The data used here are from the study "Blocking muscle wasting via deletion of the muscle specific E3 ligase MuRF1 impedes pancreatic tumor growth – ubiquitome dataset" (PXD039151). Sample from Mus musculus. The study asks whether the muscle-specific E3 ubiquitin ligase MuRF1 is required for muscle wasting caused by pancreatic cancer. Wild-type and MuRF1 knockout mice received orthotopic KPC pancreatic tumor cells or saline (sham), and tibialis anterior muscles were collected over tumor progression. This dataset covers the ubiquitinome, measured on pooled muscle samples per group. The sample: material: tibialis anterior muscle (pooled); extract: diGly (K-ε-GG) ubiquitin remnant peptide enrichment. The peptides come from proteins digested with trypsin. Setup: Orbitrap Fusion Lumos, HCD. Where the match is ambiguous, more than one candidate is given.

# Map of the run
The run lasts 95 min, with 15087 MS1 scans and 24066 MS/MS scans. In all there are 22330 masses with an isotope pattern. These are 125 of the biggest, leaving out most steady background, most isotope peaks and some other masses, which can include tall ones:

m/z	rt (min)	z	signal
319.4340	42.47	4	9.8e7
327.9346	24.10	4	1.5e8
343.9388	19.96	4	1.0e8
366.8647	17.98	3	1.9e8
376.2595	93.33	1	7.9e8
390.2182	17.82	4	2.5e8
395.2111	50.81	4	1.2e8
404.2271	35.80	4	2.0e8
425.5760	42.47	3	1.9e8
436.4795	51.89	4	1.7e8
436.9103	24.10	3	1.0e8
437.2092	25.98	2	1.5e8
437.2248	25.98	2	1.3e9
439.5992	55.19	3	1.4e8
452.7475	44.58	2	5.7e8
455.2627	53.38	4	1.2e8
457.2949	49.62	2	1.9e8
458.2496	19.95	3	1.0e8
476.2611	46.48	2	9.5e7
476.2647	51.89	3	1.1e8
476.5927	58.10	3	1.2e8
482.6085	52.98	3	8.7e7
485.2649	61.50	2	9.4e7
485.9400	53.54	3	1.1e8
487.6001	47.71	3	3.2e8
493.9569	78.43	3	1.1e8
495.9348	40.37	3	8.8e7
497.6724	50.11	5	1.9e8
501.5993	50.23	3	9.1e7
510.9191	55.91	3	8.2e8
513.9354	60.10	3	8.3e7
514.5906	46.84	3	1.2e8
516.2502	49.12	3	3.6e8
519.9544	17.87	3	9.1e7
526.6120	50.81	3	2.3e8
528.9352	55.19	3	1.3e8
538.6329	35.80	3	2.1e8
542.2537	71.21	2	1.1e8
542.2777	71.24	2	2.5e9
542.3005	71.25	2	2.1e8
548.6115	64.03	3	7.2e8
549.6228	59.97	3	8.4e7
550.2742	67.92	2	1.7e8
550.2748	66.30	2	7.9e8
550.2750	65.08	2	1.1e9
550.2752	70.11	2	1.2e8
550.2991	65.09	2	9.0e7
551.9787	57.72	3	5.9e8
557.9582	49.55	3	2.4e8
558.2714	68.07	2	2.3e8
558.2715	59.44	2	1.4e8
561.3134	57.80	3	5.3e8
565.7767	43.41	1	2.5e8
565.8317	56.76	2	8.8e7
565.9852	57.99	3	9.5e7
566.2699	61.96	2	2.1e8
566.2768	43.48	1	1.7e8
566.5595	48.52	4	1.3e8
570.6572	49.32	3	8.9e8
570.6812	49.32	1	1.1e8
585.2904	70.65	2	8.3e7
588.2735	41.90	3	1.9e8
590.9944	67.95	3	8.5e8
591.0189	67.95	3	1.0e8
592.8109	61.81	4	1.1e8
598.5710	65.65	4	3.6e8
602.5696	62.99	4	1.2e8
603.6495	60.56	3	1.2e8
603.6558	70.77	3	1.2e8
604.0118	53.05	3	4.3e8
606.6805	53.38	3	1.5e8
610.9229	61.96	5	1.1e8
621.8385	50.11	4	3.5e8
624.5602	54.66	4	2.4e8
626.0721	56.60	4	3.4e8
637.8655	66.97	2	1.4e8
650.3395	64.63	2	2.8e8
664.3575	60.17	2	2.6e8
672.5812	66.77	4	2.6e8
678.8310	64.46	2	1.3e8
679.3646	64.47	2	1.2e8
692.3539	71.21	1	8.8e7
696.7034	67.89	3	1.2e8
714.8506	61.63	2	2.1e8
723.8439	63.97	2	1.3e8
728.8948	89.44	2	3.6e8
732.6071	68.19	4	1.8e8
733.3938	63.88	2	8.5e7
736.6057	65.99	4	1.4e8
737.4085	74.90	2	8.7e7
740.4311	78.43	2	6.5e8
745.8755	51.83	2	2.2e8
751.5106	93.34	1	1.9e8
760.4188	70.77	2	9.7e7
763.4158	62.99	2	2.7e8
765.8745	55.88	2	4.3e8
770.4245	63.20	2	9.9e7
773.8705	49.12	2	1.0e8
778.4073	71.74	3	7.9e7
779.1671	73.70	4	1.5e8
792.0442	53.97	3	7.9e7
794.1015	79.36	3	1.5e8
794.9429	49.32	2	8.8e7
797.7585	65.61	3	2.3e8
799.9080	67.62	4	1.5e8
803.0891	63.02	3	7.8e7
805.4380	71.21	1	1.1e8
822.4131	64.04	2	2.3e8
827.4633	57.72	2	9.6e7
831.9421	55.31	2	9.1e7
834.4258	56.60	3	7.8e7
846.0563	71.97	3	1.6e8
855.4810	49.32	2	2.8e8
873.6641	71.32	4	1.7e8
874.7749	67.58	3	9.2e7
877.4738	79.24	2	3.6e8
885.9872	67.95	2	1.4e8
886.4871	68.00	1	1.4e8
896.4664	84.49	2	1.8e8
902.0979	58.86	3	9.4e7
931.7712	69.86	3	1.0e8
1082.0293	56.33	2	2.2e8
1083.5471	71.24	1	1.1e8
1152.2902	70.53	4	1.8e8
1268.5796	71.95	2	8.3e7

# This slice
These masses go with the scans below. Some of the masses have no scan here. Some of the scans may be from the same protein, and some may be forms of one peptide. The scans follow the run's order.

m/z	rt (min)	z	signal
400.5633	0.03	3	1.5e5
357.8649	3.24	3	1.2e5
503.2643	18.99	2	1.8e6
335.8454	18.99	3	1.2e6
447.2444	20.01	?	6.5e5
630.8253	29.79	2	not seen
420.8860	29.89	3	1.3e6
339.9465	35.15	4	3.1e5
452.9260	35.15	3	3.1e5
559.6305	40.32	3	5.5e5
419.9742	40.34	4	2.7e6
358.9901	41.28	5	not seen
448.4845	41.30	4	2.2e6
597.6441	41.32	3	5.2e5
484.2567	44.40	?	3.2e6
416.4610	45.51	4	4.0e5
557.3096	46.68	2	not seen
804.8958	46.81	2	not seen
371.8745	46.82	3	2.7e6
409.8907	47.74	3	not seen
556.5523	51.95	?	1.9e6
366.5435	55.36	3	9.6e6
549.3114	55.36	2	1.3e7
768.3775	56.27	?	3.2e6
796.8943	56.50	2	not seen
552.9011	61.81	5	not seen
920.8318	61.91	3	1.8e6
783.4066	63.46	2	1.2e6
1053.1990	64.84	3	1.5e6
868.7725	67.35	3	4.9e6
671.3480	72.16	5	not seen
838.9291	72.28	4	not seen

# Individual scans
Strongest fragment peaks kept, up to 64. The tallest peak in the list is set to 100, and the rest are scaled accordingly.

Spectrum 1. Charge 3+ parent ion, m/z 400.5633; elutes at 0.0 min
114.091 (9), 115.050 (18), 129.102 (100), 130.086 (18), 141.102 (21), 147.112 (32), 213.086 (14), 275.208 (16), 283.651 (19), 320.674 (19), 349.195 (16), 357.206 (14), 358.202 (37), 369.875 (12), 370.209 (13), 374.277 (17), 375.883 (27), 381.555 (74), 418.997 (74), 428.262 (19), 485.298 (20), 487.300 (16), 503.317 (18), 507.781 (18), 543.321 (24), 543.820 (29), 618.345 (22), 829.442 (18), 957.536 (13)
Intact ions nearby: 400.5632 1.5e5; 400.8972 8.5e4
Call: K[GG]KNPDEVKK
Est. probability: 70%
Runners-up: KK[GG]NPDEVKK (confidence 30%)
The fragments leave the site open.
Source protein: Parvalbumin alpha (Pvalb, P32848)
Ion assignments (top candidate): 147.112 is y1; 275.208 is y2; 374.277 is y3; 503.317 is y4; 618.345 is y5; 358.202 is y6^2; 829.442 is y7; 957.536 is y8; 129.102 is y1-18; 130.086 is y1-17; 349.195 is y6-18^2

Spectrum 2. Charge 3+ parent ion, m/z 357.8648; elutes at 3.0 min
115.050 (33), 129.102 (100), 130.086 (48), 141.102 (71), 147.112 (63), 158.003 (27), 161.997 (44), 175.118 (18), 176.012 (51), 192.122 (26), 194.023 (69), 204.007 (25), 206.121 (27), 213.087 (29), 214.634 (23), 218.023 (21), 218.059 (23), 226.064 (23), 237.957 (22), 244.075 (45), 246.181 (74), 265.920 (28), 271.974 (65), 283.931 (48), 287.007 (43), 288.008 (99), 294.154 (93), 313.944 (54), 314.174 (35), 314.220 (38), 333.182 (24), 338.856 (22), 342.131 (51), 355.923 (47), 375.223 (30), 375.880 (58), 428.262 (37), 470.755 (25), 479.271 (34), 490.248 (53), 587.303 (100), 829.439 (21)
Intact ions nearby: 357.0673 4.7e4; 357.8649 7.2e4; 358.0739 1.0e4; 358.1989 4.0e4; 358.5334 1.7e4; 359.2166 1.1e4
Call: K[GG]KNPDEVK
Est. probability: 85%
Runners-up: KK[GG]NPDEVK (confidence 15%)
The fragments leave the site open.
Source protein: Parvalbumin alpha (Pvalb, P32848)
Ion assignments (top candidate): 147.112 is y1; 246.181 is y2; 375.223 is y3; 490.248 is y4; 587.303 is y5; 294.154 is y5^2; 829.439 is y7; 129.102 is y1-18; 130.086 is y1-17; 342.131 is internal-PDE

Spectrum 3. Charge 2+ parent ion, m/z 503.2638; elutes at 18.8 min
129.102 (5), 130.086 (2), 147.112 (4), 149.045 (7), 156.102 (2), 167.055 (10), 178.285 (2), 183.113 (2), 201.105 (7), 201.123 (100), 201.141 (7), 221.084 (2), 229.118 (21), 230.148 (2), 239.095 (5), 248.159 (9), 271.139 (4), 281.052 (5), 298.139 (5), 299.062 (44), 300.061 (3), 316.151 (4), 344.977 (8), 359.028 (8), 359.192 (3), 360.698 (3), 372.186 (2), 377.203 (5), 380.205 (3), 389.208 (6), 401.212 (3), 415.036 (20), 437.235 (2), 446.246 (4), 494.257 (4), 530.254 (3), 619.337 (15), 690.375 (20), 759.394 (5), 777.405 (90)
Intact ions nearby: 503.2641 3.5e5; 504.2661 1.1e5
Call: DLSAK[GG]ETK
Est. probability: 99%
Source protein: Parvalbumin alpha (Pvalb, P32848)
Ion assignments: 147.112 is y1; 248.159 is y2; 377.203 is y3; 619.337 is y4; 690.375 is y5; 777.405 is y6; 389.208 is y6^2; 229.118 is b2; 316.151 is b3; 129.102 is y1-18; 130.086 is y1-17; 230.148 is y2-18; 359.192 is y3-18; 759.394 is y6-18; 380.205 is y6-18^2; 437.235 is y7-17^2; 298.139 is b3-18; 201.123 is a2; 494.257 is parent-18^2; 372.186 is internal-K[GG]E; 401.212 is internal-SAK[GG]; 530.254 is internal-SAK[GG]E

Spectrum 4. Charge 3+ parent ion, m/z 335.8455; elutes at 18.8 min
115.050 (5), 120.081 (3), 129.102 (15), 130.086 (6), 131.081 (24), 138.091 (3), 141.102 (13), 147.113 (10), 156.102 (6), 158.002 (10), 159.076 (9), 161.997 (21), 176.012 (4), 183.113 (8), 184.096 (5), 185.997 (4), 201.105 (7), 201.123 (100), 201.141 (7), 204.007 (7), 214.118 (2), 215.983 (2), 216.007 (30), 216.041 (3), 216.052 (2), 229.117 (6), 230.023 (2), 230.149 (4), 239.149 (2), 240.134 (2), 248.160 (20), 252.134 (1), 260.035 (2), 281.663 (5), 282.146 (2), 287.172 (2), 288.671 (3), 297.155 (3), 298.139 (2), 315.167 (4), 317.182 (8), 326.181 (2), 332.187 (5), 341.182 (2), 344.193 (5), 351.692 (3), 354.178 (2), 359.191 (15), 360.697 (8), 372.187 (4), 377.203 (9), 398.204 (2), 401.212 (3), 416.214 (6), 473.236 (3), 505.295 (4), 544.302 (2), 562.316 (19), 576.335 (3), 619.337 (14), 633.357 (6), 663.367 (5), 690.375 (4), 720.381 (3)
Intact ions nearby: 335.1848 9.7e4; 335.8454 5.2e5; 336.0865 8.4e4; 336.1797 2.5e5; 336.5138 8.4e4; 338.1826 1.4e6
Same neutral mass as scan 3, in a different charge state and at about the same time. Shared peaks include that scan's b2, y1, y2, y3, y4 and y5.
Call: DLSAK[GG]ETK
Est. probability: 99%
Source protein: Parvalbumin alpha (Pvalb, P32848)
Ion assignments: 147.113 is y1; 248.160 is y2; 377.203 is y3; 619.337 is y4; 690.375 is y5; 229.117 is b2; 315.167 is b5^2; 129.102 is y1-18; 130.086 is y1-17; 230.149 is y2-18; 359.191 is y3-18; 298.139 is b3-18; 201.123 is a2; 401.212 is internal-SAK[GG]; 473.236 is internal-K[GG]ET

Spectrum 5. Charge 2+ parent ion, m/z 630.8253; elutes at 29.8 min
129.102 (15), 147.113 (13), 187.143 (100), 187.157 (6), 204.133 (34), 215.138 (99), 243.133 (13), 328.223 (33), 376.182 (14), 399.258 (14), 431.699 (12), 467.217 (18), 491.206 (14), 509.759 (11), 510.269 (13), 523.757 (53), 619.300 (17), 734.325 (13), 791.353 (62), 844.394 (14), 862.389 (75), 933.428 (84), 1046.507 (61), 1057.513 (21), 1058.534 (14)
Call: TLLAAGDKDGDGK
Est. probability: 99%
Source protein: Parvalbumin alpha (Pvalb, P32848)
Ion assignments: 147.113 is y1; 204.133 is y2; 376.182 is y4; 491.206 is y5; 619.300 is y6; 734.325 is y7; 791.353 is y8; 862.389 is y9; 431.699 is y9^2; 933.428 is y10; 467.217 is y10^2; 1046.507 is y11; 523.757 is y11^2; 215.138 is b2; 328.223 is b3; 399.258 is b4; 1057.513 is b11; 129.102 is y1-18; 187.143 is a2

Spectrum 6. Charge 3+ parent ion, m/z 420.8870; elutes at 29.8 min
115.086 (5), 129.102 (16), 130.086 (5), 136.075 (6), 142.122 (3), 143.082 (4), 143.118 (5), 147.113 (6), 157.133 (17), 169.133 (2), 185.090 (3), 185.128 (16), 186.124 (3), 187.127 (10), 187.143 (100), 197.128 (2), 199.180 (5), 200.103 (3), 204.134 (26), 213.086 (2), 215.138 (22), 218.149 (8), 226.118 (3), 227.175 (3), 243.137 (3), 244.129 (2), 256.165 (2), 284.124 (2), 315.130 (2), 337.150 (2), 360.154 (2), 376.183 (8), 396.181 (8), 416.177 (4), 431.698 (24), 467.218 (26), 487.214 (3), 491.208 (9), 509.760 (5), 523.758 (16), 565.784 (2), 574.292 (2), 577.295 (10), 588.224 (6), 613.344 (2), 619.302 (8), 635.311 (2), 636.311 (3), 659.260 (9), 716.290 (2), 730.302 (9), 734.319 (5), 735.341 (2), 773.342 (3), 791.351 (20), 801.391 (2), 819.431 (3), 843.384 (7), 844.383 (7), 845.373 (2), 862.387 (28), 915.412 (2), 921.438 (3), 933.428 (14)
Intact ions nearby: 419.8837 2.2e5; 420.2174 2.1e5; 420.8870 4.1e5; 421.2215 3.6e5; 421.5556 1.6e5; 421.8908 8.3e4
The same neutral mass as scan 5, at another charge and at about the same time. The peaks in common include scan 5's y5, y6, y8, y9, y9^2, y10, y10^2 and y11^2.
Call: TLLAAGDKDGDGK
Est. probability: 99%
Source protein: Parvalbumin alpha (Pvalb, P32848)
Ion assignments: 147.113 is y1; 204.134 is y2; 376.183 is y4; 491.208 is y5; 619.302 is y6; 791.351 is y8; 396.181 is y8^2; 862.387 is y9; 431.698 is y9^2; 933.428 is y10; 467.218 is y10^2; 523.758 is y11^2; 215.138 is b2; 129.102 is y1-18; 130.086 is y1-17; 186.124 is y2-18; 773.342 is y8-18; 844.383 is y9-18; 915.412 is y10-18; 197.128 is b2-18; 187.143 is a2; 115.086 is internal-AA-28; 143.082 is internal-AA; 157.133 is internal-LA-28; 185.128 is internal-LA; 199.180 is internal-LL-28; 200.103 is internal-AAG; 227.175 is internal-LL; 244.129 is internal-DK; 256.165 is internal-LAA; 315.130 is internal-AAGD; 416.177 is internal-GDKD

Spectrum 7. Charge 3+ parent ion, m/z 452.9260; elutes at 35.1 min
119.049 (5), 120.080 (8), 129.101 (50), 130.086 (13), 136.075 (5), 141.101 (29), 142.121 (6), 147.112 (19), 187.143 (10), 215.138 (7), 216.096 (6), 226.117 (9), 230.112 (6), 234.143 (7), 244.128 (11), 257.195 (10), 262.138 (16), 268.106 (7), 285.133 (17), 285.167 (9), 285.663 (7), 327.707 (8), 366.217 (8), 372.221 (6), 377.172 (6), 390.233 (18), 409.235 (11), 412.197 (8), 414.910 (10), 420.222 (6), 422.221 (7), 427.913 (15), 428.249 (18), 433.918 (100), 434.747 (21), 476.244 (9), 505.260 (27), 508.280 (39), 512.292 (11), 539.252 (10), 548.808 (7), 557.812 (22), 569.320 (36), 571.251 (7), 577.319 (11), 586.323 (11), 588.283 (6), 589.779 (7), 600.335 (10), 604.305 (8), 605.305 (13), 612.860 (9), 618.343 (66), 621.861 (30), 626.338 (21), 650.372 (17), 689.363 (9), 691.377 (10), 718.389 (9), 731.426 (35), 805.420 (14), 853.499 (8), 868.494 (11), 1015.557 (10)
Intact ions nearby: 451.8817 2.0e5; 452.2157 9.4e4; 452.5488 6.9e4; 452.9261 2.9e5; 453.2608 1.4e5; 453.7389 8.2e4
Call: K[GG]VFHILDKDK
Est. probability: 99%
Source protein: Parvalbumin alpha (Pvalb, P32848)
Ion assignments: 147.112 is y1; 262.138 is y2; 390.233 is y3; 505.260 is y4; 618.343 is y5; 731.426 is y6; 366.217 is y6^2; 434.747 is y7^2; 1015.557 is y8; 508.280 is y8^2; 557.812 is y9^2; 626.338 is b4; 129.101 is y1-18; 130.086 is y1-17; 244.128 is y2-18; 372.221 is y3-18; 600.335 is y5-18; 548.808 is y9-18^2; 120.080 is immonium F

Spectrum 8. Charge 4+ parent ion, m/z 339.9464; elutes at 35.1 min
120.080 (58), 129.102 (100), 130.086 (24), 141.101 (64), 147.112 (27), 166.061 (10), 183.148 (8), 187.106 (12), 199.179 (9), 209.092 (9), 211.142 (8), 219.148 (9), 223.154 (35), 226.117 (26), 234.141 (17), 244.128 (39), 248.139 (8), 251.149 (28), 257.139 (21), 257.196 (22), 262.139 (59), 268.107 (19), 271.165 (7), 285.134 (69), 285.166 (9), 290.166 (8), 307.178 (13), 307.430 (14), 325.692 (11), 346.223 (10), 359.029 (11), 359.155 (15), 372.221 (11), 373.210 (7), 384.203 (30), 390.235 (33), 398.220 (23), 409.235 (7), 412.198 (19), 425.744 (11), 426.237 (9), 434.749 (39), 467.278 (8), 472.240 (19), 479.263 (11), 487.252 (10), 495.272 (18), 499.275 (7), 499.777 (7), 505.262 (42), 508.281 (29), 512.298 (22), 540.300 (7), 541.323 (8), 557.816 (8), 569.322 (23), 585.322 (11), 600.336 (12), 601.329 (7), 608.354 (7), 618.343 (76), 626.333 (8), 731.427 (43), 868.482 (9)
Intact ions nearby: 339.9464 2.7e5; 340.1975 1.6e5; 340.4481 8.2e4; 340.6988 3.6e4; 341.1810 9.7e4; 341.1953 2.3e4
The same neutral mass as scan 7, in a different charge state and at about the same time. Shared peaks include that scan's y2, y3, y4, y5, y6, y7^2, y8^2 and y9^2.
Call: K[GG]VFHILDKDK
Est. probability: 99%
Source protein: Parvalbumin alpha (Pvalb, P32848)
Ion assignments: 147.112 is y1; 262.139 is y2; 390.235 is y3; 505.262 is y4; 618.343 is y5; 731.427 is y6; 868.482 is y7; 434.749 is y7^2; 290.166 is y7^3; 508.281 is y8^2; 557.816 is y9^2; 626.333 is b4; 129.102 is y1-18; 130.086 is y1-17; 244.128 is y2-18; 372.221 is y3-18; 373.210 is y3-17; 187.106 is y3-17^2; 487.252 is y4-18; 600.336 is y5-18; 601.329 is y5-17; 425.744 is y7-18^2; 426.237 is y7-17^2; 499.275 is y8-18^2; 499.777 is y8-17^2; 223.154 is internal-HI-28; 251.149 is internal-HI; 257.139 is internal-FH-28; 285.134 is internal-FH; 359.155 is internal-DKD; 384.203 is internal-VFH; 398.220 is internal-FHI; 472.240 is internal-LDKD; 479.263 is internal-HILD; 120.080 is immonium F

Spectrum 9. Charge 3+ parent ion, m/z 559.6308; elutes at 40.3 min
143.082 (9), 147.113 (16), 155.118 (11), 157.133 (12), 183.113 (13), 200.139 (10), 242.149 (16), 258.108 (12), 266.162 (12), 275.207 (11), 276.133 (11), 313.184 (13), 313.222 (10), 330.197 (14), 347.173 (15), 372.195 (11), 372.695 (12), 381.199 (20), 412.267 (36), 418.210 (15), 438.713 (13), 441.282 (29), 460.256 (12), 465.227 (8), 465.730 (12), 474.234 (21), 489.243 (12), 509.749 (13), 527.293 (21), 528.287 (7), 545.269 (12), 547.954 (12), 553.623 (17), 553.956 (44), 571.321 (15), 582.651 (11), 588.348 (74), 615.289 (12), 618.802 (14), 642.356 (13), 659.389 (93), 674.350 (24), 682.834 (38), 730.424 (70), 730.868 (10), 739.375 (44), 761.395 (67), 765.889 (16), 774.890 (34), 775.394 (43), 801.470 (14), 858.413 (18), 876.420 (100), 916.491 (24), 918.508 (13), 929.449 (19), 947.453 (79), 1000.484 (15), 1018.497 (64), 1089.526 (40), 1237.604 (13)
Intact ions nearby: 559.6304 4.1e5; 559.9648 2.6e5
Call: KAIGAFAAADSFDHKK
Est. probability: 99%
Source protein: Parvalbumin alpha (Pvalb, P32848)
Ion assignments: 147.113 is y1; 275.207 is y2; 412.267 is y3; 527.293 is y4; 761.395 is y6; 381.199 is y6^2; 876.420 is y7; 438.713 is y7^2; 947.453 is y8; 474.234 is y8^2; 1018.497 is y9; 509.749 is y9^2; 1089.526 is y10; 545.269 is y10^2; 618.802 is y11^2; 682.834 is y13^2; 739.375 is y14^2; 774.890 is y15^2; 200.139 is b2; 313.222 is b3; 441.282 is b5; 588.348 is b6; 659.389 is b7; 330.197 is b7^2; 730.424 is b8; 801.470 is b9; 916.491 is b10; 765.889 is b15^2; 372.195 is y6-18^2; 858.413 is y7-18; 929.449 is y8-18; 465.227 is y8-18^2; 1000.484 is y9-18; 730.868 is y14-17^2; 183.113 is b2-17; 571.321 is b6-17; 642.356 is b7-17; 553.623 is parent-18^3; 553.956 is parent-17^3; 143.082 is internal-AA; 242.149 is internal-AIG; 258.108 is internal-AAD; 266.162 is internal-HK; 276.133 is internal-GAF; 313.184 is internal-AIGA; 347.173 is internal-GAFA; 775.394 is y15^2 M+1

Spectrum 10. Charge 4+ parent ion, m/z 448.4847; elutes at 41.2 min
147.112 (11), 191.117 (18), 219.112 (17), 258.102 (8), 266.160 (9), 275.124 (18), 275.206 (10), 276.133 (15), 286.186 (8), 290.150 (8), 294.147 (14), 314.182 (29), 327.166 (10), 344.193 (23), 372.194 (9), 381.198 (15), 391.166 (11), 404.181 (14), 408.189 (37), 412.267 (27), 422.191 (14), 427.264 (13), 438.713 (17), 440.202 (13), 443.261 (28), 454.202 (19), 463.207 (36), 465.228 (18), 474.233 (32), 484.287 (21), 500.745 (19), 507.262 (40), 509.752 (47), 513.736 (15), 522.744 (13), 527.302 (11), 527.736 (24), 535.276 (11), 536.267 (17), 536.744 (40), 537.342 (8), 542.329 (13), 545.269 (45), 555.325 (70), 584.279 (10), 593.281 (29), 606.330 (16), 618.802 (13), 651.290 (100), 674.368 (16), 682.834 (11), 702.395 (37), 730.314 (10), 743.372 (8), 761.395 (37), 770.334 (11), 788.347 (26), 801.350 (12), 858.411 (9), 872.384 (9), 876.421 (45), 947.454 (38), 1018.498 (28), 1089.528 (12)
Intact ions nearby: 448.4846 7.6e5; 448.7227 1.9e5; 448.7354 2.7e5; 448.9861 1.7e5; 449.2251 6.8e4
Relative to scan 9, this peptide measures about 114.04 Da heavier. Recurring here: that scan's y8, y8^2, y9, y9^2, y10, y10^2, y11^2 and y13^2. Shifted by that mass: that scan's b2 to 314.182, b3 to 427.264, b5 to 555.325, b6 to 702.395.
Call: K[GG]AIGAFAAADSFDHKK
Est. probability: 99%
Source protein: Parvalbumin alpha (Pvalb, P32848)
Ion assignments: 147.112 is y1; 275.206 is y2; 412.267 is y3; 527.302 is y4; 674.368 is y5; 761.395 is y6; 381.198 is y6^2; 876.421 is y7; 438.713 is y7^2; 947.454 is y8; 474.233 is y8^2; 1018.498 is y9; 509.752 is y9^2; 1089.528 is y10; 545.269 is y10^2; 618.802 is y11^2; 682.834 is y13^2; 314.182 is b2; 427.264 is b3; 484.287 is b4; 555.325 is b5; 702.395 is b6; 743.372 is y6-18; 372.194 is y6-18^2; 858.411 is y7-18; 465.228 is y8-18^2; 500.745 is y9-18^2; 536.267 is y10-18^2; 507.262 is b10-17^2; 286.186 is a2; 191.117 is internal-AF-28; 219.112 is internal-AF; 266.160 is internal-HK; 276.133 is internal-GAF; 290.150 is internal-AFA

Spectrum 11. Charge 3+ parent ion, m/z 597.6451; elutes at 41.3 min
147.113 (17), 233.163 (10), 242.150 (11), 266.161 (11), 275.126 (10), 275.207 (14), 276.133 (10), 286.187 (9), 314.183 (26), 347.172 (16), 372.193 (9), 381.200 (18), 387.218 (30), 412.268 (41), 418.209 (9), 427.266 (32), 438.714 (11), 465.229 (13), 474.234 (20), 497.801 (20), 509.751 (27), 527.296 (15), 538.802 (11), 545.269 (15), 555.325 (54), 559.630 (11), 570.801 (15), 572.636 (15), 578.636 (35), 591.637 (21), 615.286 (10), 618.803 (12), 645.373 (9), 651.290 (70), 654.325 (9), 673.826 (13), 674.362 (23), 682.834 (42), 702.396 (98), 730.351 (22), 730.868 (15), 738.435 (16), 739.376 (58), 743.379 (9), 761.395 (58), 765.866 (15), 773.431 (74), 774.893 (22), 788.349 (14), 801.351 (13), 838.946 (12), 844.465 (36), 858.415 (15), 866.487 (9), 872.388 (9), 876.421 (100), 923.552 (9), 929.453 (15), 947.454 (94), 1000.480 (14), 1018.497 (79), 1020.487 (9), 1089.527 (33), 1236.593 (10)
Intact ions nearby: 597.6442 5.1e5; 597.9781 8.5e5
Same neutral mass as scan 10, in a different charge state and at about the same time. The peaks in common include that scan's y8, y8^2, y9, y9^2, y10, y10^2, y11^2 and y13^2.
Call: K[GG]AIGAFAAADSFDHKK
Est. probability: 99%
Source protein: Parvalbumin alpha (Pvalb, P32848)
Ion assignments: 147.113 is y1; 275.207 is y2; 412.268 is y3; 527.296 is y4; 674.362 is y5; 761.395 is y6; 381.200 is y6^2; 876.421 is y7; 438.714 is y7^2; 947.454 is y8; 474.234 is y8^2; 1018.497 is y9; 509.751 is y9^2; 1089.527 is y10; 545.269 is y10^2; 1236.593 is y11; 618.803 is y11^2; 654.325 is y12^2; 682.834 is y13^2; 739.376 is y14^2; 774.893 is y15^2; 314.183 is b2; 427.266 is b3; 555.325 is b5; 702.396 is b6; 773.431 is b7; 387.218 is b7^2; 844.465 is b8; 743.379 is y6-18; 372.193 is y6-18^2; 858.415 is y7-18; 929.453 is y8-18; 465.229 is y8-18^2; 1000.480 is y9-18; 673.826 is y13-18^2; 730.868 is y14-17^2; 286.187 is a2; 591.637 is parent-18^3; 242.150 is internal-AIG; 266.161 is internal-HK; 276.133 is internal-GAF; 347.172 is internal-GAFA

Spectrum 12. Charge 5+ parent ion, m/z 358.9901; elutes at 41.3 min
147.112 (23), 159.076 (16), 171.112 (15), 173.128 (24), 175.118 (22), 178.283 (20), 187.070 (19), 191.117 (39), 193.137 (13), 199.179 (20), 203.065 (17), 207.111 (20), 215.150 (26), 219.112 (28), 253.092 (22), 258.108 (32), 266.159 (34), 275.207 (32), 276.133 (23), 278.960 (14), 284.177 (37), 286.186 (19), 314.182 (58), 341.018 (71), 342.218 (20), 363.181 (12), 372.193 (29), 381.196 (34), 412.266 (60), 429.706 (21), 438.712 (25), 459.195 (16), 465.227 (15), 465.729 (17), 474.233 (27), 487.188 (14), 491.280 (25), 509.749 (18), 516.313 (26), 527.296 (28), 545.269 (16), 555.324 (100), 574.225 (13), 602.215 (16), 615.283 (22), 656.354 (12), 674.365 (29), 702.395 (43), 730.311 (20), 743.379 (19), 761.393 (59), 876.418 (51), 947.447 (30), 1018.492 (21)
The same neutral mass as scan 11, at another charge and at about the same time. Shared peaks include that scan's y6^2, y7, y7^2, y8, y8^2, y9, y9^2 and y10^2.
Call: K[GG]AIGAFAAADSFDHKK
Est. probability: 99%
Source protein: Parvalbumin alpha (Pvalb, P32848)
Ion assignments: 147.112 is y1; 275.207 is y2; 412.266 is y3; 527.296 is y4; 674.365 is y5; 761.393 is y6; 381.196 is y6^2; 876.418 is y7; 438.712 is y7^2; 947.447 is y8; 474.233 is y8^2; 1018.492 is y9; 509.749 is y9^2; 545.269 is y10^2; 314.182 is b2; 555.324 is b5; 702.395 is b6; 656.354 is y5-18; 743.379 is y6-18; 372.193 is y6-18^2; 429.706 is y7-18^2; 465.227 is y8-18^2; 215.150 is a1; 286.186 is a2; 159.076 is internal-AD-28; 171.112 is internal-IG; 187.070 is internal-AD; 191.117 is internal-AF-28; 203.065 is internal-DS; 219.112 is internal-AF; 253.092 is internal-DH; 258.108 is internal-AAD; 266.159 is internal-HK; 276.133 is internal-GAF; 465.729 is y8-18^2 M+1

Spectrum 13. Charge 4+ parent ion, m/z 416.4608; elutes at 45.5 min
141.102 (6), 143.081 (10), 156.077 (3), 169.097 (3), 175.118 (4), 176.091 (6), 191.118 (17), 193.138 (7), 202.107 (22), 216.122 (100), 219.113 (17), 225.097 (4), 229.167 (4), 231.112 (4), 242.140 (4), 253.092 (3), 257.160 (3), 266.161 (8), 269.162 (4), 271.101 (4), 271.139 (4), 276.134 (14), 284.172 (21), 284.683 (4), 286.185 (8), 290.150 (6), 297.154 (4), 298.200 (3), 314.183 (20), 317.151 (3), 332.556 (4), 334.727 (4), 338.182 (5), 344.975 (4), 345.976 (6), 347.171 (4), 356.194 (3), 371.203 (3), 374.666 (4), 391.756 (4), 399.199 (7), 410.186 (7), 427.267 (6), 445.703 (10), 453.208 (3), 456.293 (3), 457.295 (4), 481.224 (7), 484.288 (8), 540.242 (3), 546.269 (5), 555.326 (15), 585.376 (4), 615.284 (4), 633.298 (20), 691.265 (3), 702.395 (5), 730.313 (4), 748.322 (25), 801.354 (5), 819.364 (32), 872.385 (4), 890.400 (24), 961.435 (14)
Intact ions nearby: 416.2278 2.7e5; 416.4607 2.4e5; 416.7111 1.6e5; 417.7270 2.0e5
Compared with scan 10, this peptide measures about 128.10 Da lighter. The peaks in common include that scan's b2, b3, b4, b5 and b6. Moved by the same mass, divided by the ion's charge: scan 10's y3 to 284.172 (y2 here), y4 to 399.199 (y3 here), y5 to 546.269 (y4 here), y6 to 633.298 (y5 here), y6^2 to 317.151 (y5^2 here).
Call: K[GG]AIGAFAAADSFDHK
Est. probability: 99%
Source protein: Parvalbumin alpha (Pvalb, P32848)
Ion assignments: 284.172 is y2; 399.199 is y3; 546.269 is y4; 633.298 is y5; 317.151 is y5^2; 748.322 is y6; 374.666 is y6^2; 819.364 is y7; 410.186 is y7^2; 890.400 is y8; 445.703 is y8^2; 961.435 is y9; 481.224 is y9^2; 314.183 is b2; 427.267 is b3; 484.288 is b4; 555.326 is b5; 702.395 is b6; 266.161 is y2-18; 615.284 is y5-18; 730.313 is y6-18; 801.354 is y7-18; 872.385 is y8-18; 297.154 is b2-17; 269.162 is b5-18^2; 286.185 is a2; 456.293 is a4; 143.081 is internal-AA; 191.118 is internal-AF-28; 219.113 is internal-AF; 225.097 is internal-DH-28; 253.092 is internal-DH; 276.134 is internal-GAF; 290.150 is internal-AFA; 347.171 is internal-GAFA

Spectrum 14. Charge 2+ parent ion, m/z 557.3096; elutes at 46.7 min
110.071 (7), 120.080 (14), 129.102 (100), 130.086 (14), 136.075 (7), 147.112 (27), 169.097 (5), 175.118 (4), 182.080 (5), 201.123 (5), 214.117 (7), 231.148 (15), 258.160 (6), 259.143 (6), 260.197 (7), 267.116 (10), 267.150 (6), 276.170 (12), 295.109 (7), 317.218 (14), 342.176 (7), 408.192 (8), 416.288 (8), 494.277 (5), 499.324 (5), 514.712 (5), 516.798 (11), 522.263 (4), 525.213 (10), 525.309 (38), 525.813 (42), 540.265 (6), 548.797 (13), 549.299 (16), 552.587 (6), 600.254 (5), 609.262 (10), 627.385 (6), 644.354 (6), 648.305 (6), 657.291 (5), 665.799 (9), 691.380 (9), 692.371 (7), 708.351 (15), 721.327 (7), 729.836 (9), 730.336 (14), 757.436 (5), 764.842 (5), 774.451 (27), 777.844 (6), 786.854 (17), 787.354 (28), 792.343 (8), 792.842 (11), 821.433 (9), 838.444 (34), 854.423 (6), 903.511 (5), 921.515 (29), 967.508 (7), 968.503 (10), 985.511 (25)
Call: KFFQM[Oxidation]VGLK
Est. probability: 99%
Source protein: Parvalbumin alpha (Pvalb, P32848)
Ion assignments: 147.112 is y1; 260.197 is y2; 317.218 is y3; 416.288 is y4; 691.380 is y6; 838.444 is y7; 985.511 is y8; 276.170 is b2; 854.423 is b7; 967.508 is b8; 129.102 is y1-18; 130.086 is y1-17; 499.324 is y5-64; 627.385 is y6-64; 774.451 is y7-64; 921.515 is y8-64; 258.160 is b2-18; 259.143 is b2-17; 267.150 is b4-18^2; 903.511 is b8-64; 525.309 is parent-64^2; 548.797 is parent-17^2; 120.080 is immonium F; 525.813 is parent-64^2 M+1; 549.299 is parent-17^2 M+1

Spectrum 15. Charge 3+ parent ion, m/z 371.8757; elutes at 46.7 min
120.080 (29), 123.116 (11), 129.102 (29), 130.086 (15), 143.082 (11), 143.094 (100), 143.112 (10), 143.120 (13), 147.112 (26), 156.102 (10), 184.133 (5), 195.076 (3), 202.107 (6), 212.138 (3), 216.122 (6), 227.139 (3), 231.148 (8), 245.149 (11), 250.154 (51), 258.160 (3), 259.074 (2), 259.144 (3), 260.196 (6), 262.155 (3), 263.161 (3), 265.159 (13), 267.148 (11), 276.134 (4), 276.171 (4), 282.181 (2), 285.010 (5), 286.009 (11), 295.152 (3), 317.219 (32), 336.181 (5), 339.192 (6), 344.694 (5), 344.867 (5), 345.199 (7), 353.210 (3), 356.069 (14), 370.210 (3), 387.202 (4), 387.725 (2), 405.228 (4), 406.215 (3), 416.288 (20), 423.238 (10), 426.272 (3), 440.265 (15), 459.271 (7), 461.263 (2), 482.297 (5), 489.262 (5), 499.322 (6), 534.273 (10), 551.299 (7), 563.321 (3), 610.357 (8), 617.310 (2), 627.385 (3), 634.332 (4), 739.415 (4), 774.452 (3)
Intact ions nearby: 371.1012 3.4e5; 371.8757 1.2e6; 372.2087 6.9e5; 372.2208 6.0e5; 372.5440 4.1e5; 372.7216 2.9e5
Same neutral mass as scan 14, at another charge and at about the same time. The peaks in common include scan 14's b2, y1, y2, y3 and y4.
Call: KFFQM[Oxidation]VGLK
Est. probability: 99%
Source protein: Parvalbumin alpha (Pvalb, P32848)
Ion assignments: 147.112 is y1; 260.196 is y2; 317.219 is y3; 416.288 is y4; 563.321 is y5; 276.171 is b2; 423.238 is b3; 551.299 is b4; 129.102 is y1-18; 130.086 is y1-17; 499.322 is y5-64; 627.385 is y6-64; 774.452 is y7-64; 258.160 is b2-18; 259.144 is b2-17; 405.228 is b3-18; 406.215 is b3-17; 534.273 is b4-17; 267.148 is b4-18^2; 634.332 is b5-64; 120.080 is immonium F

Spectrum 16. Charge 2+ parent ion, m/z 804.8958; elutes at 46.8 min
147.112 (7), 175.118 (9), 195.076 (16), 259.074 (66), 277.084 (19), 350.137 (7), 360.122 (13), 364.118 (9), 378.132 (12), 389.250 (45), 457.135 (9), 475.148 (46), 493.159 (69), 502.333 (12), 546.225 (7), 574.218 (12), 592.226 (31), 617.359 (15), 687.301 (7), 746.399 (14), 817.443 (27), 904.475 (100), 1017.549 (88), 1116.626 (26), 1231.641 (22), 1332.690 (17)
Call: [Acetyl]-SM[Oxidation]TDVLSAEDIK[GG]K
Est. probability: 99%
Source protein: Parvalbumin alpha (Pvalb, P32848)
Ion assignments: 147.112 is y1; 389.250 is y2; 502.333 is y3; 617.359 is y4; 746.399 is y5; 817.443 is y6; 904.475 is y7; 1017.549 is y8; 1116.626 is y9; 1231.641 is y10; 1332.690 is y11; 277.084 is b2; 378.132 is b3; 493.159 is b4; 592.226 is b5; 259.074 is b2-18; 360.122 is b3-18; 475.148 is b4-18; 574.218 is b5-18; 687.301 is b6-18; 350.137 is a3; 364.118 is internal-M[Oxidation]TD

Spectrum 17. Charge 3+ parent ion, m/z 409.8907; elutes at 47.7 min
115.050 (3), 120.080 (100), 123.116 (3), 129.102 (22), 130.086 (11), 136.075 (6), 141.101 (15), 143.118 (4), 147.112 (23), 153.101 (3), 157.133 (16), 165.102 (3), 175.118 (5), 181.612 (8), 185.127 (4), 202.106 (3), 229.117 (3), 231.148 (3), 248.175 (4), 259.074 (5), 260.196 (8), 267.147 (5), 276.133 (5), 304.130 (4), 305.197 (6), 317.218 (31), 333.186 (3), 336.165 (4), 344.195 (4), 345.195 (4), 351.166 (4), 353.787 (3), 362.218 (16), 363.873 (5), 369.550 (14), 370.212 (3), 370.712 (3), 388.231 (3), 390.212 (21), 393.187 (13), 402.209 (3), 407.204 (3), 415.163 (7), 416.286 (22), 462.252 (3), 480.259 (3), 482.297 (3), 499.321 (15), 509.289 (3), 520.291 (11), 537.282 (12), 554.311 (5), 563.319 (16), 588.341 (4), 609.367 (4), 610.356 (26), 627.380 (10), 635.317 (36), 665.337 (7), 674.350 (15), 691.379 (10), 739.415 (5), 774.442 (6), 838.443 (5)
Compared with scan 15, the neutral mass is about 114.04 Da heavier. Shared peaks include that scan's y1, y2, y3, y4 and y5. Moved by the same mass: scan 15's b2 to 390.212, b3 to 537.282, b4 to 665.337.
Call: K[GG]FFQM[Oxidation]VGLK
Est. probability: 99%
Source protein: Parvalbumin alpha (Pvalb, P32848)
Ion assignments: 147.112 is y1; 260.196 is y2; 317.218 is y3; 416.286 is y4; 563.319 is y5; 691.379 is y6; 838.443 is y7; 390.212 is b2; 537.282 is b3; 665.337 is b4; 129.102 is y1-18; 130.086 is y1-17; 499.321 is y5-64; 627.380 is y6-64; 674.350 is y6-17; 774.442 is y7-64; 362.218 is a2; 509.289 is a3; 276.133 is internal-FQ; 304.130 is internal-M[Oxidation]VG; 120.080 is immonium F

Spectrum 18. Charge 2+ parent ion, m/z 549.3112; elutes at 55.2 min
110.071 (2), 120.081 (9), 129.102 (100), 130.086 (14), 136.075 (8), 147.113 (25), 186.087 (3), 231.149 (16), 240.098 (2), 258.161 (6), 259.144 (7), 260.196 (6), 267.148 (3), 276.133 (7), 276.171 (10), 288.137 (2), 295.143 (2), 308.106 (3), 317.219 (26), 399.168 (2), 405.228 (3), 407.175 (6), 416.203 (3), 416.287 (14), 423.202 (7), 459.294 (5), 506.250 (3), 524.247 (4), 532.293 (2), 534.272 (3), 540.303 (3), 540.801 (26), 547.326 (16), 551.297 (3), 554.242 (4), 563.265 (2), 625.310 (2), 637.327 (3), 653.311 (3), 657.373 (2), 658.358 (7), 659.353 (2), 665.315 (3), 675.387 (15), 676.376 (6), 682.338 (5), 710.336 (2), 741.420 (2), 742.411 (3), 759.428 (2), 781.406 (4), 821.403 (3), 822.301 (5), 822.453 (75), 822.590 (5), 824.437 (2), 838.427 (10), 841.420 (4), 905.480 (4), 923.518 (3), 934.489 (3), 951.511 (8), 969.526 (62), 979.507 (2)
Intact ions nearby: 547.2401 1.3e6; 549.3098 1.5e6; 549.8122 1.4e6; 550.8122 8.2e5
Compared with scan 14, the neutral mass is about 16.00 Da lighter. Shared peaks include that scan's b2, y1, y2, y3 and y4. Moved by the same mass: scan 14's b7 to 838.427, b8 to 951.511, y6 to 675.387, y7 to 822.453, y8 to 969.526.
Call: KFFQMVGLK
Est. probability: 99%
Source protein: Parvalbumin alpha (Pvalb, P32848)
Ion assignments: 147.113 is y1; 260.196 is y2; 317.219 is y3; 416.287 is y4; 547.326 is y5; 675.387 is y6; 822.453 is y7; 969.526 is y8; 276.171 is b2; 551.297 is b4; 682.338 is b5; 781.406 is b6; 838.427 is b7; 951.511 is b8; 129.102 is y1-18; 130.086 is y1-17; 658.358 is y6-17; 258.161 is b2-18; 259.144 is b2-17; 405.228 is b3-18; 534.272 is b4-17; 267.148 is b4-18^2; 665.315 is b5-17; 821.403 is b7-17; 934.489 is b8-17; 923.518 is a8; 540.303 is parent-18^2; 540.801 is parent-17^2; 276.133 is internal-FQ; 288.137 is internal-MVG; 295.143 is internal-FF; 407.175 is internal-FQM; 423.202 is internal-FFQ; 554.242 is internal-FFQM; 120.081 is immonium F

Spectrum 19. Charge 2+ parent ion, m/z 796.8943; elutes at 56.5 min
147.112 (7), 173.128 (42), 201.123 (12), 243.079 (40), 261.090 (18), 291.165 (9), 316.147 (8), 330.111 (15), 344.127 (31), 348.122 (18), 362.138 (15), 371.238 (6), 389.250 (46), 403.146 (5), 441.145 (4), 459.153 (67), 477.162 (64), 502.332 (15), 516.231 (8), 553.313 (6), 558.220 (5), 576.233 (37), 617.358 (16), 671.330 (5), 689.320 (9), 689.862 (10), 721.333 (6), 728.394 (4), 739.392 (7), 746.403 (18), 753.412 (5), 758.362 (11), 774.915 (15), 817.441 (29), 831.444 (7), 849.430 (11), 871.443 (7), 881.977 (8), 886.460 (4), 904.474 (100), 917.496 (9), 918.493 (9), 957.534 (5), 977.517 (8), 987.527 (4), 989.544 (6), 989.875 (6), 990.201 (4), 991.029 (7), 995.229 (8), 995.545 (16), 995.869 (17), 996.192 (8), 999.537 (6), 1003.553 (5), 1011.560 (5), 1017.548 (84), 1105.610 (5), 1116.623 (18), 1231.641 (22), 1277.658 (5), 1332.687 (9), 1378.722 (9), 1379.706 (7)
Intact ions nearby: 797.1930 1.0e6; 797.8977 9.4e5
Against scan 16, this peptide measures about 16.00 Da lighter. Recurring here: that scan's y4, y5, y6, y7, y8, y9, y10 and y11. Moved by the same mass: scan 16's b3 to 362.138, b4 to 477.162, b5 to 576.233.
Call: [Acetyl]-SMTDVLSAEDIK[GG]K
Est. probability: 98%
Source protein: Parvalbumin alpha (Pvalb, P32848)
Ion assignments: 147.112 is y1; 389.250 is y2; 502.332 is y3; 617.358 is y4; 746.403 is y5; 817.441 is y6; 904.474 is y7; 1017.548 is y8; 1116.623 is y9; 1231.641 is y10; 1332.687 is y11; 261.090 is b2; 362.138 is b3; 477.162 is b4; 576.233 is b5; 689.320 is b6; 371.238 is y2-18; 728.394 is y5-18; 886.460 is y7-18; 999.537 is y8-18; 243.079 is b2-18; 344.127 is b3-18; 459.153 is b4-18; 558.220 is b5-18; 173.128 is internal-LS-28; 201.123 is internal-LS; 316.147 is internal-TDV; 330.111 is internal-MTD-18; 348.122 is internal-MTD; 403.146 is internal-SAED

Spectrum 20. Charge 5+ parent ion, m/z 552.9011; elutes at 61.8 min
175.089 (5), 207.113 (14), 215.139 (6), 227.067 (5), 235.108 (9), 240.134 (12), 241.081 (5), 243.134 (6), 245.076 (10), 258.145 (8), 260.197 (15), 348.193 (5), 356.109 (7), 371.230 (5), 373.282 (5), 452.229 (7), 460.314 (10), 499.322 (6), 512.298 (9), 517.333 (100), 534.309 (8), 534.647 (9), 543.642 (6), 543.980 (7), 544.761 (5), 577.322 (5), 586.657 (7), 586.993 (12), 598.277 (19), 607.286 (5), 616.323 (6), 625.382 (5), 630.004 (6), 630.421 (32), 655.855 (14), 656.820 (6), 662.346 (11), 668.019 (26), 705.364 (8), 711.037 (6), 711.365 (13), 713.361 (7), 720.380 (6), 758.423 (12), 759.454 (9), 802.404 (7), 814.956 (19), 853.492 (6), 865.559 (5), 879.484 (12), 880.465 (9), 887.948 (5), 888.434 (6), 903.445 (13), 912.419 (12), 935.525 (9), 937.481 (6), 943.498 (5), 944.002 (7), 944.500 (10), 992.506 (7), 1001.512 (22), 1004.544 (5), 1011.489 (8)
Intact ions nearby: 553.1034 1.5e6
Call: KVFHILDKDKSGFIEEDELGSILK
Est. probability: 99%
Source protein: Parvalbumin alpha (Pvalb, P32848)
Ion assignments: 260.197 is y2; 373.282 is y3; 460.314 is y4; 517.333 is y5; 630.421 is y6; 759.454 is y7; 512.298 is b4; 625.382 is b5; 853.492 is b7; 758.423 is b13^2; 814.956 is b14^2; 543.642 is b14^3; 879.484 is b15^2; 586.657 is b15^3; 944.002 is b16^2; 1001.512 is b17^2; 668.019 is b17^3; 711.037 is b18^3; 499.322 is y5-18; 371.230 is y7-18^2; 992.506 is b17-18^2; 215.139 is internal-IE-28; 227.067 is internal-ED-18; 240.134 is internal-LGS-18; 243.134 is internal-IE; 245.076 is internal-ED; 258.145 is internal-LGS; 543.980 is b14^3 M+1; 586.993 is b15^3 M+1; 711.365 is b18^3 M+1; 944.500 is b16^2 M+1

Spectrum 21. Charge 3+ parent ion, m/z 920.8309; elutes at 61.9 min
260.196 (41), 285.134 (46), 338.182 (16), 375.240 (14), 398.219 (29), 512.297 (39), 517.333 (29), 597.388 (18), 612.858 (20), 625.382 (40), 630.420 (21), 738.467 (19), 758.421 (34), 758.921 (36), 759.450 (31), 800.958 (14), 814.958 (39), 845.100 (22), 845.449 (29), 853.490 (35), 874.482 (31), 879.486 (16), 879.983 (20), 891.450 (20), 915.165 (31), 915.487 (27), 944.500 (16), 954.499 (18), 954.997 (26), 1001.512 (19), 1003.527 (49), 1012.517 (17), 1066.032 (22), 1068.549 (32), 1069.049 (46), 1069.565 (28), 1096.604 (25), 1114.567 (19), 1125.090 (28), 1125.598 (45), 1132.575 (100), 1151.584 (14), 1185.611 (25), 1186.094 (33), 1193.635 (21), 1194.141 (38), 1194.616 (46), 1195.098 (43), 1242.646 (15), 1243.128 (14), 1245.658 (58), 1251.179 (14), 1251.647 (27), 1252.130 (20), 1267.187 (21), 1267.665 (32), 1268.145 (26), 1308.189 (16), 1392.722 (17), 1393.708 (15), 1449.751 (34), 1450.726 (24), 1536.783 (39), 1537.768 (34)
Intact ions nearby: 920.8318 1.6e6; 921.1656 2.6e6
Same neutral mass as scan 20, at another charge and at about the same time. Shared peaks include scan 20's b13^2, b14^2, b15^2, b17^2, y2, y5, y6 and y7.
Call: KVFHILDKDKSGFIEEDELGSILK
Est. probability: 99%
Source protein: Parvalbumin alpha (Pvalb, P32848)
Ion assignments: 260.196 is y2; 517.333 is y5; 630.420 is y6; 759.450 is y7; 874.482 is y8; 1003.527 is y9; 1132.575 is y10; 1245.658 is y11; 1392.722 is y12; 1449.751 is y13; 1536.783 is y14; 954.499 is y17^2; 1068.549 is y19^2; 1125.090 is y20^2; 1193.635 is y21^2; 375.240 is b3; 512.297 is b4; 625.382 is b5; 738.467 is b6; 853.490 is b7; 1096.604 is b9; 612.858 is b10^2; 758.421 is b13^2; 814.958 is b14^2; 879.486 is b15^2; 1001.512 is b17^2; 1066.032 is b18^2; 1194.616 is b21^2; 1114.567 is y10-18; 1308.189 is y23-17^2; 1185.611 is b21-18^2; 1186.094 is b21-17^2; 1242.646 is b22-17^2; 597.388 is a5; 915.165 is parent-17^3; 285.134 is internal-FH; 398.219 is internal-FHI; 758.921 is b13^2 M+1; 879.983 is b15^2 M+1; 954.997 is y17^2 M+1; 1069.049 is y19^2 M+1; 1125.598 is y20^2 M+1; 1194.141 is y21^2 M+1

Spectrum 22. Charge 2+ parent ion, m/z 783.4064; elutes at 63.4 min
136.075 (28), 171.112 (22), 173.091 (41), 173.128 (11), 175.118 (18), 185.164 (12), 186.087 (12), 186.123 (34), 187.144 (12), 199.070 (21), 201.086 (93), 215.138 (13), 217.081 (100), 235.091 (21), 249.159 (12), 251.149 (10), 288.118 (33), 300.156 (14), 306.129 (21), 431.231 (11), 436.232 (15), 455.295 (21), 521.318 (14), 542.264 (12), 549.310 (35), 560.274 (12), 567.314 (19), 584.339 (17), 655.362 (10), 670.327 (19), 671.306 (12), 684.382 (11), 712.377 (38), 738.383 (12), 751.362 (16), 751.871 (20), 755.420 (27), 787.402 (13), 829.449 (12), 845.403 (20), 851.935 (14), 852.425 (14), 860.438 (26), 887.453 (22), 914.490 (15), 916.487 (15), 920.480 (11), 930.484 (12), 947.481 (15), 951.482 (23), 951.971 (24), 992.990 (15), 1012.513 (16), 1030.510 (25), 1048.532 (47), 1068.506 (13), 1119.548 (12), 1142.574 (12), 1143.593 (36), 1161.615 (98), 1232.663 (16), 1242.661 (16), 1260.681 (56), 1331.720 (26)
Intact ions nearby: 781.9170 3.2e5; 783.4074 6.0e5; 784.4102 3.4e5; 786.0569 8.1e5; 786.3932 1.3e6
Call: GKIGVEEFSTLVAES
Est. probability: 99%
Source protein: Parvalbumin alpha (Pvalb, P32848)
Ion assignments: 235.091 is y2; 306.129 is y3; 186.123 is b2; 455.295 is b5; 584.339 is b6; 860.438 is b8; 947.481 is b9; 1048.532 is b10; 1161.615 is b11; 1260.681 is b12; 1331.720 is b13; 217.081 is y2-18; 288.118 is y3-18; 567.314 is b6-17; 1030.510 is b10-18; 1143.593 is b11-18; 1242.661 is b12-18; 171.112 is internal-IG; 173.091 is internal-AE-28; 187.144 is internal-TL-28; 201.086 is internal-AE; 215.138 is internal-TL; 300.156 is internal-VAE

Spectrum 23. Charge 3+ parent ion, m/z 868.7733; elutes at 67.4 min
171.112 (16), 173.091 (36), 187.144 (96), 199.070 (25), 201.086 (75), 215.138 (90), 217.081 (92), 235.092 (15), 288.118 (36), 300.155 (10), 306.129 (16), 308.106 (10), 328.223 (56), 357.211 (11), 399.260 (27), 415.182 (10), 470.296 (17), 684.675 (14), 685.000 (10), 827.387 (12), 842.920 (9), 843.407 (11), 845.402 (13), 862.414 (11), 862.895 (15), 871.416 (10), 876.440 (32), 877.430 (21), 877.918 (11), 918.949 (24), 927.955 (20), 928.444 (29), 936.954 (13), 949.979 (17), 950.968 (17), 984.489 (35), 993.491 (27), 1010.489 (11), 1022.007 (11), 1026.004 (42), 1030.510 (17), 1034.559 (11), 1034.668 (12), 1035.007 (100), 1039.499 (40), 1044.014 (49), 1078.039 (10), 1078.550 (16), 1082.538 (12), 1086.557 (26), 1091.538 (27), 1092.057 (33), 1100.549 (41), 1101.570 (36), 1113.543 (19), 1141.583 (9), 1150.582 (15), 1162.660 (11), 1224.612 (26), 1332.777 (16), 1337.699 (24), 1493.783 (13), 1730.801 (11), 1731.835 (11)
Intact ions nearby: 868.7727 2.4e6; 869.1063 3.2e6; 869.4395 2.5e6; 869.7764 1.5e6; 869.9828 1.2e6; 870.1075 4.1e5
Call: TLLAAGD[Dehydrated]KDGDGKIGVEEFSTLVAES
Est. probability: 30%
Runners-up: TLLAAGDKD[Dehydrated]GDGKIGVEEFSTLVAES (confidence 30%); TLLAAGDKDGD[Dehydrated]GKIGVEEFSTLVAES (confidence 30%)
The fragments leave the site open.
Source protein: Parvalbumin alpha (Pvalb, P32848)
Ion assignments (top candidate): 235.092 is y2; 306.129 is y3; 215.138 is b2; 328.223 is b3; 399.260 is b4; 470.296 is b5; 1039.499 is b11; 1224.612 is b13; 1337.699 is b14; 1493.783 is b16; 876.440 is b18^2; 949.979 is b19^2; 993.491 is b20^2; 1044.014 is b21^2; 1100.549 is b22^2; 217.081 is y2-18; 288.118 is y3-18; 984.489 is b20-18^2; 1035.007 is b21-18^2; 1091.538 is b22-18^2; 1092.057 is b22-17^2; 1141.583 is b23-17^2; 187.144 is a2; 171.112 is internal-IG; 173.091 is internal-AE-28; 201.086 is internal-AE; 300.155 is internal-VAE; 415.182 is internal-GVEE

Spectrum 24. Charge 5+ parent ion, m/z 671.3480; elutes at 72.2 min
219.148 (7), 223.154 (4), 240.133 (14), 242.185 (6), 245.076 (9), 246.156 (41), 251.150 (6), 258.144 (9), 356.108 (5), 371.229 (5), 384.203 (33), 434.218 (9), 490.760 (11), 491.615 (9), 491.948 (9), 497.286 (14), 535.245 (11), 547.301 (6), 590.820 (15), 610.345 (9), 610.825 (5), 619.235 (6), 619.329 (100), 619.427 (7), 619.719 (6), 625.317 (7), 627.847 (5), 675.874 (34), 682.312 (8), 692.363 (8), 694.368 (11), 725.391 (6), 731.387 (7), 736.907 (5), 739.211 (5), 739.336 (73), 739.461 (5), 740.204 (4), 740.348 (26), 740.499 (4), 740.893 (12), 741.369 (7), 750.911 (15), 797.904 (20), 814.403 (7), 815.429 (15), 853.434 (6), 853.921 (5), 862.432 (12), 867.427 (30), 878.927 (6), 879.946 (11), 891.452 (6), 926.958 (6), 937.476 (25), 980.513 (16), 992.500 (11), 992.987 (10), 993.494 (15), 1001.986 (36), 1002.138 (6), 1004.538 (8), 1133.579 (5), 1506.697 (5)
Call: VFHILDKDKSGFIEEDELGSILKGFSSDAR
Est. probability: 99%
Source protein: Parvalbumin alpha (Pvalb, P32848)
Ion assignments: 246.156 is y2; 535.245 is y5; 682.312 is y6; 739.336 is y7; 867.427 is y8; 434.218 is y8^2; 980.513 is y9; 490.760 is y9^2; 547.301 is y10^2; 590.820 is y11^2; 619.329 is y12^2; 675.874 is y13^2; 797.904 is y15^2; 862.432 is y16^2; 926.958 is y17^2; 384.203 is b3; 497.286 is b4; 725.391 is b6; 694.368 is b12^2; 750.911 is b13^2; 815.429 is b14^2; 879.946 is b15^2; 937.476 is b16^2; 625.317 is b16^3; 1001.986 is b17^2; 610.825 is y12-17^2; 731.387 is y14-18^2; 853.434 is y16-18^2; 853.921 is y16-17^2; 992.987 is b17-18^2; 219.148 is a2; 223.154 is internal-HI-28; 240.133 is internal-LGS-18; 242.185 is internal-LK; 245.076 is internal-ED; 251.150 is internal-HI; 258.144 is internal-LGS; 371.229 is internal-LGSI; 993.494 is b17-18^2 M+1

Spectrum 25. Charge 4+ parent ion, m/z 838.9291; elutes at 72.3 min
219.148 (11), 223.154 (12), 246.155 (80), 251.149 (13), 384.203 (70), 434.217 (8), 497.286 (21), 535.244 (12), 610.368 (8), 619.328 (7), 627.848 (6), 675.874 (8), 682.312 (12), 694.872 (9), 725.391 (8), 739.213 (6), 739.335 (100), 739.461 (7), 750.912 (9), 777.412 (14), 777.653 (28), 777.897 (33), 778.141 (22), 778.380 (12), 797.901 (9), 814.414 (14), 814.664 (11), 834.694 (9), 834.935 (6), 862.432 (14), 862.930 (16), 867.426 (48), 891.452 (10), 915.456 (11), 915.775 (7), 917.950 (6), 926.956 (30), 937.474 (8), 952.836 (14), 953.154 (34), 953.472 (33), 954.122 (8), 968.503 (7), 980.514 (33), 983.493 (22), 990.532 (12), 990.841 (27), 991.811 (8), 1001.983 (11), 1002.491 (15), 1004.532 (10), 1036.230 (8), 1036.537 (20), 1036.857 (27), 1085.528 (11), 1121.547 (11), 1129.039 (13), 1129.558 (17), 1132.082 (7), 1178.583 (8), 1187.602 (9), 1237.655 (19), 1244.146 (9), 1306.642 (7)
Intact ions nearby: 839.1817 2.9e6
The same neutral mass as scan 24, at another charge and at about the same time. Recurring here: that scan's y8, y8^2, y9, y12^2, y13^2, y15^2, y16^2 and y17^2.
Call: VFHILDKDKSGFIEEDELGSILKGFSSDAR
Est. probability: 99%
Source protein: Parvalbumin alpha (Pvalb, P32848)
Ion assignments: 246.155 is y2; 535.244 is y5; 682.312 is y6; 739.335 is y7; 867.426 is y8; 434.217 is y8^2; 980.514 is y9; 1237.655 is y12; 619.328 is y12^2; 675.874 is y13^2; 797.901 is y15^2; 862.432 is y16^2; 926.956 is y17^2; 983.493 is y18^2; 1085.528 is y20^2; 1129.039 is y21^2; 384.203 is b3; 497.286 is b4; 610.368 is b5; 725.391 is b6; 968.503 is b8; 750.912 is b13^2; 937.474 is b16^2; 1001.983 is b17^2; 1036.537 is b28^3; 917.950 is y17-18^2; 1121.547 is b20-18^2; 1178.583 is b21-17^2; 219.148 is a2; 223.154 is internal-HI-28; 251.149 is internal-HI; 862.930 is y16^2 M+1; 1002.491 is b17^2 M+1

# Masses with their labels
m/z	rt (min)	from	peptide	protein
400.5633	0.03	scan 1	K[GG]KNPDEVKK (site uncertain)	Pvalb
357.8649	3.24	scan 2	K[GG]KNPDEVK (site uncertain)	Pvalb
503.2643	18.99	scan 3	DLSAK[GG]ETK	Pvalb
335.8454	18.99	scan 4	DLSAK[GG]ETK	Pvalb
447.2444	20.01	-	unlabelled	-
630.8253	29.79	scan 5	TLLAAGDKDGDGK	Pvalb
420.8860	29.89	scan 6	TLLAAGDKDGDGK	Pvalb
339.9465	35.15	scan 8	K[GG]VFHILDKDK	Pvalb
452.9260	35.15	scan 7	K[GG]VFHILDKDK	Pvalb
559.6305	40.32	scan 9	KAIGAFAAADSFDHKK	Pvalb
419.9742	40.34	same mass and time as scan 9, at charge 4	KAIGAFAAADSFDHKK	Pvalb
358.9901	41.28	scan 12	K[GG]AIGAFAAADSFDHKK	Pvalb
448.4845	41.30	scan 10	K[GG]AIGAFAAADSFDHKK	Pvalb
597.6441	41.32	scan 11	K[GG]AIGAFAAADSFDHKK	Pvalb
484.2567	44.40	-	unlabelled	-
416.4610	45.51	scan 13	K[GG]AIGAFAAADSFDHK	Pvalb
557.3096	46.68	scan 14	KFFQM[Oxidation]VGLK	Pvalb
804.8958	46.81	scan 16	[Acetyl]-SM[Oxidation]TDVLSAEDIK[GG]K	Pvalb
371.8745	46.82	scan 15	KFFQM[Oxidation]VGLK	Pvalb
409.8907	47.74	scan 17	K[GG]FFQM[Oxidation]VGLK	Pvalb
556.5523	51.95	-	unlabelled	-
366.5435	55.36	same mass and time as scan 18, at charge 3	KFFQMVGLK	Pvalb
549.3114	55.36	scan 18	KFFQMVGLK	Pvalb
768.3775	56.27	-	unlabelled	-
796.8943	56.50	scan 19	[Acetyl]-SMTDVLSAEDIK[GG]K	Pvalb
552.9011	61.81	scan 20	KVFHILDKDKSGFIEEDELGSILK	Pvalb
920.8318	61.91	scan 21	KVFHILDKDKSGFIEEDELGSILK	Pvalb
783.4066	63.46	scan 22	GKIGVEEFSTLVAES	Pvalb
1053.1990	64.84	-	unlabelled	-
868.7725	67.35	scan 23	TLLAAGD[Dehydrated]KDGDGKIGVEEFSTLVAES (site uncertain)	Pvalb
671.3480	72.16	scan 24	VFHILDKDKSGFIEEDELGSILKGFSSDAR	Pvalb
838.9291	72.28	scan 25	VFHILDKDKSGFIEEDELGSILKGFSSDAR	Pvalb

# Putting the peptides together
- Scans 1, 2, 3, 4, 5, 6, 7, 8, 9, 10, 11, 12, 13, 14, 15, 16, 17, 18, 19, 20, 21, 22, 23, 24 and 25: 13 peptides of Parvalbumin alpha (Pvalb, P32848). These scans cover residues 2-110 of its 110 residues.